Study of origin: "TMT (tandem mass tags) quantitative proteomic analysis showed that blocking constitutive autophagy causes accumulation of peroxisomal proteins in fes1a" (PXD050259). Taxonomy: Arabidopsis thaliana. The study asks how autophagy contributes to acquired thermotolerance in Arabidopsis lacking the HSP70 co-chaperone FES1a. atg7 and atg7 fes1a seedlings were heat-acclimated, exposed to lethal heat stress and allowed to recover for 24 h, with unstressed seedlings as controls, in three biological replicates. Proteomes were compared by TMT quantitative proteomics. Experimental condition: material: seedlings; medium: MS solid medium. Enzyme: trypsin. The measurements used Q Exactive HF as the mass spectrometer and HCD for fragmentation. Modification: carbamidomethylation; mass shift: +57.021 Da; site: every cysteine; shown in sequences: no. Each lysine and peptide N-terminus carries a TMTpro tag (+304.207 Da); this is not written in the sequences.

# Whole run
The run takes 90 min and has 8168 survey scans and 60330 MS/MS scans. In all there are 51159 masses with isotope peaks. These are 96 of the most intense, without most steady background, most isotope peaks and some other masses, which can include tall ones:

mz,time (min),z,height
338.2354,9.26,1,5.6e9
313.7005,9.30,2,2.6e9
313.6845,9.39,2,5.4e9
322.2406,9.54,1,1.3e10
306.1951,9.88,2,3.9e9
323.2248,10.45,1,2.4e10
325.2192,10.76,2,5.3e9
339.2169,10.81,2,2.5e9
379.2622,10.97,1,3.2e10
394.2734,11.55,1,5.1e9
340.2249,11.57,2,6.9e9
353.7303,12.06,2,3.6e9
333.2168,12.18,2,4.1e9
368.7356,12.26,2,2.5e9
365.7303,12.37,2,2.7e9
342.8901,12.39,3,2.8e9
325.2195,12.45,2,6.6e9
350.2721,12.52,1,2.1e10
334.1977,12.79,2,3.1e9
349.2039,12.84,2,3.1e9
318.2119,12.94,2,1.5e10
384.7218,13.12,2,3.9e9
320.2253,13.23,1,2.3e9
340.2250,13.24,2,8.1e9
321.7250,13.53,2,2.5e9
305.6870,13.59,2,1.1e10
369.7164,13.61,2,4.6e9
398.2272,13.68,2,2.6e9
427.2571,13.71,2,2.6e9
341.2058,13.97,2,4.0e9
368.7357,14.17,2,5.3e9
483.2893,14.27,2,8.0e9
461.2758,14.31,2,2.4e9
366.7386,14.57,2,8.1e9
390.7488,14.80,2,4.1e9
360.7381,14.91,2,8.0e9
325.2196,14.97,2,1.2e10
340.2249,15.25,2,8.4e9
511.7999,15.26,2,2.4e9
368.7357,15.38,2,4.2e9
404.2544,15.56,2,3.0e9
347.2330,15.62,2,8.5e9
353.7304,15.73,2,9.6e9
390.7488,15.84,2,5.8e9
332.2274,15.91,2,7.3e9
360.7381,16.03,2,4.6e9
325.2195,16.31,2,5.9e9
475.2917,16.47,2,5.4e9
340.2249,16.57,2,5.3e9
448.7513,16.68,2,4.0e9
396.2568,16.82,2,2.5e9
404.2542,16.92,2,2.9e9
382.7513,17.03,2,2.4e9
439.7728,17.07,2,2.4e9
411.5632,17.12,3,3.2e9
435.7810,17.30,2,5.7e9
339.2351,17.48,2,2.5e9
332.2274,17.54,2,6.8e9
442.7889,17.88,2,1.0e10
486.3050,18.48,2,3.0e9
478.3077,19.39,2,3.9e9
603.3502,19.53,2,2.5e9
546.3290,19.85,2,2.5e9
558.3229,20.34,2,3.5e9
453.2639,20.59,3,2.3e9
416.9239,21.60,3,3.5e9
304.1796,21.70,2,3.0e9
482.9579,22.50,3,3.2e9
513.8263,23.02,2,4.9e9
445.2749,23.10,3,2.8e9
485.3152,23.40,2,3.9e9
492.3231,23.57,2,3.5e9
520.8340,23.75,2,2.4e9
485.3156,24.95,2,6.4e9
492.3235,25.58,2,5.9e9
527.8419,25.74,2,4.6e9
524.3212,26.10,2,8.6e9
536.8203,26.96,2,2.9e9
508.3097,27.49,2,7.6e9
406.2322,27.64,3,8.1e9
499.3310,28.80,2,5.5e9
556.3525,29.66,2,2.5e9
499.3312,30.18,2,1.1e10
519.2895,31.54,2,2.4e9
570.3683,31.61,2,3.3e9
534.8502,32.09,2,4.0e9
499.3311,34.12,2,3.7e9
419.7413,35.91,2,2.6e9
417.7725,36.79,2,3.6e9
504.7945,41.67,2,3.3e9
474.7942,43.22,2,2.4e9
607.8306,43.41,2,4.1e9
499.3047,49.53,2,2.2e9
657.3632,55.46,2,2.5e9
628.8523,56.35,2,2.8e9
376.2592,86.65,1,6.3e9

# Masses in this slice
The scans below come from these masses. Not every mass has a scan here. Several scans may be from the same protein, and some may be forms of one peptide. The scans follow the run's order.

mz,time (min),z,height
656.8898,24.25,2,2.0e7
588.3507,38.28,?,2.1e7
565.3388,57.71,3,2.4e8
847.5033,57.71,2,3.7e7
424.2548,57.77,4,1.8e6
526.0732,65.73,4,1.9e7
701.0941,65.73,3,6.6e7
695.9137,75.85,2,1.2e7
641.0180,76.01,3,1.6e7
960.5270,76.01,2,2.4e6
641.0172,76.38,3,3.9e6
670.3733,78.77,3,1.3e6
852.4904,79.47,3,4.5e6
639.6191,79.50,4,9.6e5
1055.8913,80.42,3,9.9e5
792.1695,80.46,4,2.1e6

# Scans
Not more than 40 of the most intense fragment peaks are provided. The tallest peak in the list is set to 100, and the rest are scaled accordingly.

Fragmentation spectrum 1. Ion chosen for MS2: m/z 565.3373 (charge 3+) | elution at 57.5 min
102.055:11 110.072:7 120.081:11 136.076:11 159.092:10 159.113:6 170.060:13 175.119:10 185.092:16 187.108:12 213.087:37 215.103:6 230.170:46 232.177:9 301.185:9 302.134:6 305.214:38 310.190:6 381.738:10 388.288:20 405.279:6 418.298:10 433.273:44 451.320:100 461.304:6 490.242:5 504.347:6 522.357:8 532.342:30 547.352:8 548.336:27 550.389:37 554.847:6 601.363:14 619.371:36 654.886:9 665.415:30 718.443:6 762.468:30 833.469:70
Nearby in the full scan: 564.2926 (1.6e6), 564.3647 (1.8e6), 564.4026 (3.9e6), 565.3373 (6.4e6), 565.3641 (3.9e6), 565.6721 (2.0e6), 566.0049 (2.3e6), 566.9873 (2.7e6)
Fragment assignments: int(VS-CO) = 159.113; int(PD-CO) = 185.092; int(VS) = 187.108; int(PD) = 213.087; int(VD) = 215.103; int(SVD) = 302.134; intact tag = 305.214; y4++ = 381.738; a1 = 405.279; b1 = 433.273; y1 = 451.320; a2 = 504.347; b2 = 532.342; y2 = 550.389; b3-H2O = 601.363; b3 = 619.371; y3 = 665.415; b4 = 718.443; y4 = 762.468; b5 = 833.469
Interpretation: QVSVDVPDVK
Chance of being right: 99%
From: ATP-dependent zinc metalloprotease FTSH 2, chloroplastic (FTSH2, O80860) (or a close relative)

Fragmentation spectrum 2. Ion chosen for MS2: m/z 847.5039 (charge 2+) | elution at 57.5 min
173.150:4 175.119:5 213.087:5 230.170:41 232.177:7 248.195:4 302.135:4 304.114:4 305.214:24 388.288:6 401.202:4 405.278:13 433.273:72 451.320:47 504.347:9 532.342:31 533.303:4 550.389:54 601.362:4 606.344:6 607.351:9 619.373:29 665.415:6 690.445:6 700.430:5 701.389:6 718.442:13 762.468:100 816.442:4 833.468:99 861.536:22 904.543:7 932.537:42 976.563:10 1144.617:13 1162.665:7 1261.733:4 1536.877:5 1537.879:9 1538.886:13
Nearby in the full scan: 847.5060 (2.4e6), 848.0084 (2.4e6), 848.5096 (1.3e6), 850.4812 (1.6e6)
Same neutral mass as scan 1, in a different charge state and at about the same time. Recurring here: that scan's b2, b3, b4, b5, y1, y2, y3 and y4.
Fragment assignments: int(PD) = 213.087; int(SVD) = 302.135; intact tag = 305.214; int(VSVD) = 401.202; a1 = 405.278; b1 = 433.273; y1 = 451.320; a2 = 504.347; b2 = 532.342; y2 = 550.389; b3-H2O = 601.362; b3 = 619.373; y3 = 665.415; a4 = 690.445; b4-H2O = 700.430; b4 = 718.442; y4 = 762.468; b5-NH3 = 816.442; b5 = 833.468; y5 = 861.536; a6 = 904.543; b6 = 932.537; y6 = 976.563; b8 = 1144.617; y8 = 1162.665; y9 = 1261.733
Interpretation: QVSVDVPDVK
Chance of being right: 99%
From: ATP-dependent zinc metalloprotease FTSH 2, chloroplastic (FTSH2, O80860) (or a close relative)

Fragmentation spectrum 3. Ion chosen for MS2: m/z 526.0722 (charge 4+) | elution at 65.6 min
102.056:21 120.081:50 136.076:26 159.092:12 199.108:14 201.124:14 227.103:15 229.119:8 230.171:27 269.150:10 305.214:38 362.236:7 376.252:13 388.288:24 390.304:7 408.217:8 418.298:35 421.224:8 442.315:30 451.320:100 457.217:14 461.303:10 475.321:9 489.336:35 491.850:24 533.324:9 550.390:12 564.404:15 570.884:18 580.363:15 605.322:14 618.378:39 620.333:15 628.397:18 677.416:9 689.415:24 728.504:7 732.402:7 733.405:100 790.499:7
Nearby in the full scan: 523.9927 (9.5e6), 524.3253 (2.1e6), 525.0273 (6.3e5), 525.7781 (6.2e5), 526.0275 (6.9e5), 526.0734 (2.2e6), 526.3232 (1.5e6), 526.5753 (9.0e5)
Fragment assignments: E immonium = 102.056; int(DI-CO) = 201.124; int(DI) = 229.119; intact tag = 305.214; a1 = 390.304; b1 = 418.298; y2++ = 442.315; y1 = 451.320; b2 = 489.336; y3++ = 491.850; y5++ = 570.884; b3 = 618.378; y6++ = 628.397; b4 = 733.405
Interpretation: LAEDIDSAVKK
Chance of being right: 99%
From: ATP-dependent zinc metalloprotease FTSH 2, chloroplastic (FTSH2, O80860)

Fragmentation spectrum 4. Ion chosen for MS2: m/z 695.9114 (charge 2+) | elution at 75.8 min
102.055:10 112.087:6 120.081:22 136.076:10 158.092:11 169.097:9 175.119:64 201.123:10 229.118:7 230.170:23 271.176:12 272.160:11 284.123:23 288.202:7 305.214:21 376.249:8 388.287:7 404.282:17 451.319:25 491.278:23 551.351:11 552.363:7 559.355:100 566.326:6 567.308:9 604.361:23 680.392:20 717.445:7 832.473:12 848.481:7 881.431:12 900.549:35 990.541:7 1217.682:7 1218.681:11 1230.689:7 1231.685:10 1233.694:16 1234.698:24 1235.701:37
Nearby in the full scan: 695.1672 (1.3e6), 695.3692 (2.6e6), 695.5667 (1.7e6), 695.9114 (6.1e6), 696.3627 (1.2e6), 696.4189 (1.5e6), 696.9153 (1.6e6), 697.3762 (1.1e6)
Fragment assignments: R-NH3 immonium = 112.087; y1-NH3 = 158.092; y1 = 175.119; int(DI-CO) = 201.123; int(DI) = 229.118; y2-NH3 = 271.176; int(SAL) = 272.160; y2 = 288.202; intact tag = 305.214; b1 = 376.249; b2 = 491.278; y5 = 559.355; b3 = 604.361; b4 = 717.445; b5 = 832.473; y8 = 900.549; b7 = 990.541
Interpretation: ADILDSALLR
Chance of being right: 99%
From: ATP-dependent zinc metalloprotease FTSH 2, chloroplastic (FTSH2, O80860) (or a close relative)

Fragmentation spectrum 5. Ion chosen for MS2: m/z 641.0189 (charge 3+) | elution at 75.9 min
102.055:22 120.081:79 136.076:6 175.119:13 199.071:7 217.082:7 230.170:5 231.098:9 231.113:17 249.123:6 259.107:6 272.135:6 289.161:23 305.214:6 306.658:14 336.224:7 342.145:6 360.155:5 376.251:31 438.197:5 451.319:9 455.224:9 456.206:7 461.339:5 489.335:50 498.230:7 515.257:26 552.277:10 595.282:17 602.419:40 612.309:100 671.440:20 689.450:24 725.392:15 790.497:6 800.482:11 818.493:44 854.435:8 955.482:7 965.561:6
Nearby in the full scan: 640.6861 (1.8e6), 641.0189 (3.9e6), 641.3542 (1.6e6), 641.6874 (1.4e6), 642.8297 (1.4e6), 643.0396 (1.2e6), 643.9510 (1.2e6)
Fragment assignments: E immonium = 102.055; F immonium = 120.081; y1 = 175.119; int(SE-H2O) = 199.071; int(SE) = 217.082; int(TE) = 231.098; y4-H2O++ = 249.123; y2-NH3 = 272.135; y2 = 289.161; intact tag = 305.214; y5++ = 306.658; b1 = 376.251; int(PPEN) = 438.197; a2 = 461.339; b2 = 489.335; y4-NH3 = 498.230; y4 = 515.257; y5-NH3 = 595.282; b3 = 602.419; y5 = 612.309; b4-H2O = 671.440; b4 = 689.450; y6 = 725.392; a5 = 790.497; b5-H2O = 800.482; b5 = 818.493; y7 = 854.435; y8 = 955.482; b6 = 965.561
Interpretation: AILSEFTEIPPENR picked at isotope +1
Chance of being right: 99%
From: ATP-dependent zinc metalloprotease FTSH 2, chloroplastic (FTSH2, O80860) (or a close relative)

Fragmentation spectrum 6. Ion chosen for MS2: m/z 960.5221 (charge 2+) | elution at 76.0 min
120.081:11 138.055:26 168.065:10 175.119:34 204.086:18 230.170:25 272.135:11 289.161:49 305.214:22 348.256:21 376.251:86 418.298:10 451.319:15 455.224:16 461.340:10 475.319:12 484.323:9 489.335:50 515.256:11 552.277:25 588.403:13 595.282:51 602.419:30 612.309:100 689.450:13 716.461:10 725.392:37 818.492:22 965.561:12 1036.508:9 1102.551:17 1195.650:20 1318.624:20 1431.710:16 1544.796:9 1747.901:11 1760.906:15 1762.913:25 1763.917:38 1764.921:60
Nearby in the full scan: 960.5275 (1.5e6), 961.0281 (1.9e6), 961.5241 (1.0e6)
Fragment assignments: F immonium = 120.081; y1 = 175.119; y2-NH3 = 272.135; y2 = 289.161; intact tag = 305.214; a1 = 348.256; b1 = 376.251; a2 = 461.340; b2 = 489.335; y4 = 515.256; y5-NH3 = 595.282; b3 = 602.419; y5 = 612.309; b4 = 689.450; y6 = 725.392; b5 = 818.492; b6 = 965.561; y9 = 1102.551; b8 = 1195.650; y11 = 1318.624; y12 = 1431.710; y13 = 1544.796
Interpretation: AILSEFTEIPPENR
Chance of being right: 99%
From: ATP-dependent zinc metalloprotease FTSH 2, chloroplastic (FTSH2, O80860) (or a close relative)

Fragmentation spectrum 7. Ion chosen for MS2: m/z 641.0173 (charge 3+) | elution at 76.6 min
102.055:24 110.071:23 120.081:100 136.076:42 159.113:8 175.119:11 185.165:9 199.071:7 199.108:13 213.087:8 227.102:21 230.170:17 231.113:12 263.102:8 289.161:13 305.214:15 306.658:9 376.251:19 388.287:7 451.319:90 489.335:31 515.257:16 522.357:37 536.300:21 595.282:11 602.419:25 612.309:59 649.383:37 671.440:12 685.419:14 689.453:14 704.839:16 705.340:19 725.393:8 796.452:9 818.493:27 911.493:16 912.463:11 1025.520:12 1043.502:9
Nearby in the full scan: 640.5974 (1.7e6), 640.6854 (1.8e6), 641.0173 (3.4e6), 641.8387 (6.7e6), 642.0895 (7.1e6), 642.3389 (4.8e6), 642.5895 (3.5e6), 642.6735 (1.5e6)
Fragment assignments: E immonium = 102.055; F immonium = 120.081; y1 = 175.119; int(PE-CO) = 199.108; int(PE) = 227.102; y2 = 289.161; intact tag = 305.214; y5++ = 306.658; b1 = 376.251; b2 = 489.335; y4 = 515.257; y5-NH3 = 595.282; b3 = 602.419; y5 = 612.309; b4-H2O = 671.440; b4 = 689.453; y6 = 725.393; b5 = 818.493
Interpretation: AILSEFTEIPPENR picked at isotope +1
Chance of being right: 99%
From: ATP-dependent zinc metalloprotease FTSH 2, chloroplastic (FTSH2, O80860) (or a close relative)

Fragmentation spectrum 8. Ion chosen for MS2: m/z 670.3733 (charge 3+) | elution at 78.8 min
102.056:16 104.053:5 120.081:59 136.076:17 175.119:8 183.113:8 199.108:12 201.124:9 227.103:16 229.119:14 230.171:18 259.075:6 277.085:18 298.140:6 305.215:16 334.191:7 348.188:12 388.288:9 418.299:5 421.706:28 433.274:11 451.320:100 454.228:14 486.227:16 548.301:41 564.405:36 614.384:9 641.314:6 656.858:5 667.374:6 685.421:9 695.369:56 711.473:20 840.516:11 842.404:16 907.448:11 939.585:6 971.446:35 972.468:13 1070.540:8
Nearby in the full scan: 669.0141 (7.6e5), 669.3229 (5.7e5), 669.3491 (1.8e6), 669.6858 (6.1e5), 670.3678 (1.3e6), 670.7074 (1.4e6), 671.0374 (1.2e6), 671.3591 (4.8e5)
Fragment assignments: E immonium = 102.056; M immonium = 104.053; F immonium = 120.081; int(EV-CO) = 201.124; int(EV) = 229.119; int(M[+15.9949]E-H2O) = 259.075; int(M[+15.9949]E) = 277.085; intact tag = 305.215; b1 = 433.274; y1 = 451.320; b2 = 548.301; y2 = 564.405; a3 = 667.374; b3 = 695.369; y3 = 711.473; y4 = 840.516; b4 = 842.404; b5-CH4SO = 907.448; y5 = 939.585; b5 = 971.446
Interpretation: QDFM[+15.9949]EVVEFLK
Chance of being right: 90%
From: ATP-dependent zinc metalloprotease FTSH 2, chloroplastic (FTSH2, O80860) (or a close relative)

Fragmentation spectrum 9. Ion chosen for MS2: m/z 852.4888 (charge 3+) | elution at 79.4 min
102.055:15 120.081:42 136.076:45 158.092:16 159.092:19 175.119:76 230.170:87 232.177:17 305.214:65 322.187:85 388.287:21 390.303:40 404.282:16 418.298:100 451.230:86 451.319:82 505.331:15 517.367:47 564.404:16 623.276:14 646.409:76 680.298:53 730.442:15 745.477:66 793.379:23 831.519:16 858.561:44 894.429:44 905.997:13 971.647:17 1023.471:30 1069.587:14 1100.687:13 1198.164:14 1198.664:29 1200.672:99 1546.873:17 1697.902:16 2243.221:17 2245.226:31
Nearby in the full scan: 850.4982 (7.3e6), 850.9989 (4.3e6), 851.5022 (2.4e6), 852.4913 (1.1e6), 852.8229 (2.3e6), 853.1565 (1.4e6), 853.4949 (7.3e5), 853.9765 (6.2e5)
Fragment assignments: E immonium = 102.055; F immonium = 120.081; y1-NH3 = 158.092; y1 = 175.119; intact tag = 305.214; y2 = 322.187; a1 = 390.303; b1 = 418.298; y3 = 451.230; b2 = 517.367; y5 = 623.276; b3 = 646.409; y6 = 680.298; b4 = 745.477; y7 = 793.379; b9++ = 831.519; b5 = 858.561; y8 = 894.429; y13++ = 905.997; b6 = 971.647; y9 = 1023.471; y16++ = 1069.587; b7 = 1100.687; y12 = 1697.902
Interpretation: LVEVLLEKETIGGDEFR
Chance of being right: 99%
From: ATP-dependent zinc metalloprotease FTSH 2, chloroplastic (FTSH2, O80860)

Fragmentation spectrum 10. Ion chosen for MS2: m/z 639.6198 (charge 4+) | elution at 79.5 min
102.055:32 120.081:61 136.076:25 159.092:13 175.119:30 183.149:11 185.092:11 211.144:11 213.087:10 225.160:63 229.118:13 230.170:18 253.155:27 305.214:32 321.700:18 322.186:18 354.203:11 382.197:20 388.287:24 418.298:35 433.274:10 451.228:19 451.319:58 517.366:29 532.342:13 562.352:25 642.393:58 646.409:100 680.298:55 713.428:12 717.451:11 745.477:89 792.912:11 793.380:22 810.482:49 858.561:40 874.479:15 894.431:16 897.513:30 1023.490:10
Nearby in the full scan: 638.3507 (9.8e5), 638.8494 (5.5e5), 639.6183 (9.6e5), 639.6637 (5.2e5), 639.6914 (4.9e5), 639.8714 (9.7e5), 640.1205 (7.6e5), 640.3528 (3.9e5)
Same neutral mass as scan 9, at another charge and at about the same time. Shared peaks include scan 9's b4, b5, y1, y2, y3, y6, y7 and y8.
Fragment assignments: E immonium = 102.055; F immonium = 120.081; y1 = 175.119; int(VE) = 229.118; intact tag = 305.214; y2 = 322.186; b1 = 418.298; y3 = 451.228; b2 = 517.366; int(EK) = 562.352; b3 = 646.409; y6 = 680.298; b4 = 745.477; y11++ = 792.912; y7 = 793.380; b5 = 858.561; y8 = 894.431
Interpretation: LVEVLLEKETIGGDEFR
Chance of being right: 99%
From: ATP-dependent zinc metalloprotease FTSH 2, chloroplastic (FTSH2, O80860)

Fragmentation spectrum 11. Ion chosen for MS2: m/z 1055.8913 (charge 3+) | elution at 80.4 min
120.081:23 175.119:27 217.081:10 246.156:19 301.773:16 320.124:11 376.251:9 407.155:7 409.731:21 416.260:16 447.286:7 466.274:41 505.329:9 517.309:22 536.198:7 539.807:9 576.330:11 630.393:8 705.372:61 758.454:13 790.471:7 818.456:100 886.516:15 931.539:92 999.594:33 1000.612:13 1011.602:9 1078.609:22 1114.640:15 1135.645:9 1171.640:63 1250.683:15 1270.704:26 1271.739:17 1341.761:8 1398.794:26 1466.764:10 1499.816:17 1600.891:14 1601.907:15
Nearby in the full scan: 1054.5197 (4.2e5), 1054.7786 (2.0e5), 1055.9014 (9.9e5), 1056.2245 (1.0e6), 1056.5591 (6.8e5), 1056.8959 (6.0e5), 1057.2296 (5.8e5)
Fragment assignments: F immonium = 120.081; y1 = 175.119; int(SE) = 217.081; y2 = 246.156; int(FGD) = 320.124; b1 = 376.251; int(FGDS) = 407.155; y4 = 416.260; b2 = 447.286; y5 = 517.309; b3 = 576.330; y6 = 630.393; b4 = 705.372; y7 = 758.454; b5 = 818.456; y8 = 886.516; b6 = 931.539; y9 = 999.594; b7 = 1078.609; y11 = 1171.640; y12 = 1270.704; y13 = 1341.761; y15 = 1499.816
Interpretation: AAEEIIFGDSEVTTGAVGDLQQITGLAR
Chance of being right: 99%
From: ATP-dependent zinc metalloprotease FTSH 2, chloroplastic (FTSH2, O80860)

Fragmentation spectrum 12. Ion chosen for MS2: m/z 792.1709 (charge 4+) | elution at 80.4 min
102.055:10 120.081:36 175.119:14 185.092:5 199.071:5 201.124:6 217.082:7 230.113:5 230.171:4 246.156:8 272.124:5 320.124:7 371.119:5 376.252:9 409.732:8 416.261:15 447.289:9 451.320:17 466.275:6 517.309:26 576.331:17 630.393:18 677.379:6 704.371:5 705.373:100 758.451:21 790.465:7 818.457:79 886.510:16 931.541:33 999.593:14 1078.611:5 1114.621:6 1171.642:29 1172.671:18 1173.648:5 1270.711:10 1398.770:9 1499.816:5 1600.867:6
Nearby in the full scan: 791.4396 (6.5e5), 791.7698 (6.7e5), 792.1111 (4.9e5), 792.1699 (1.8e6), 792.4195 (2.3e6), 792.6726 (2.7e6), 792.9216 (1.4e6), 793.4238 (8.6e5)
Same neutral mass as scan 11, at another charge and at about the same time. Shared peaks include scan 11's y5, y6, y7, y8, y9, y11, y12 and y15.
Fragment assignments: E immonium = 102.055; F immonium = 120.081; y1 = 175.119; int(SE-H2O) = 199.071; int(VT) = 201.124; int(SE) = 217.082; int(TGA) = 230.113; y2 = 246.156; int(VGD) = 272.124; int(FGD) = 320.124; b1 = 376.252; y4 = 416.261; b2 = 447.289; y5 = 517.309; b3 = 576.331; y6 = 630.393; a4 = 677.379; b4 = 705.373; y7 = 758.451; a5 = 790.465; b5 = 818.457; y8 = 886.510; b6 = 931.541; y9 = 999.593; b7 = 1078.611; y10 = 1114.621; y11 = 1171.642; y12 = 1270.711; y14 = 1398.770; y15 = 1499.816; y16 = 1600.867
Interpretation: AAEEIIFGDSEVTTGAVGDLQQITGLAR
Chance of being right: 99%
From: ATP-dependent zinc metalloprotease FTSH 2, chloroplastic (FTSH2, O80860)

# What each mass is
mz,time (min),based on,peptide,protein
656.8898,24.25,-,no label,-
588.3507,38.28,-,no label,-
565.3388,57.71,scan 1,QVSVDVPDVK,FTSH2 (or a close relative)
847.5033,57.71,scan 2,QVSVDVPDVK,FTSH2 (or a close relative)
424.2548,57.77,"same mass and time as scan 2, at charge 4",QVSVDVPDVK,FTSH2 (or a close relative)
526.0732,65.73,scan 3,LAEDIDSAVKK,FTSH2
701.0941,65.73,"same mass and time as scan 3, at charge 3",LAEDIDSAVKK,FTSH2
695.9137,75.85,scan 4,ADILDSALLR,FTSH2 (or a close relative)
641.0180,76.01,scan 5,AILSEFTEIPPENR picked at isotope +1,FTSH2 (or a close relative)
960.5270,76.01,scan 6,AILSEFTEIPPENR,FTSH2 (or a close relative)
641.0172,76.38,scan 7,AILSEFTEIPPENR picked at isotope +1,FTSH2 (or a close relative)
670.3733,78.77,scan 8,QDFM[+15.9949]EVVEFLK,FTSH2 (or a close relative)
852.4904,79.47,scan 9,LVEVLLEKETIGGDEFR,FTSH2
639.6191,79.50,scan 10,LVEVLLEKETIGGDEFR,FTSH2
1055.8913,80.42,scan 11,AAEEIIFGDSEVTTGAVGDLQQITGLAR,FTSH2
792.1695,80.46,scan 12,AAEEIIFGDSEVTTGAVGDLQQITGLAR,FTSH2

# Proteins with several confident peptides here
- Scans 1, 2, 3, 4, 5, 6, 7, 8, 9, 10, 11 and 12: 7 peptides of ATP-dependent zinc metalloprotease FTSH 2, chloroplastic (FTSH2, O80860). These scans cover residues 237-247, 375-384, 391-400, 548-575, 614-624 and 647-677 of its 695 residues. 4 of the peptides could also come from a close relative.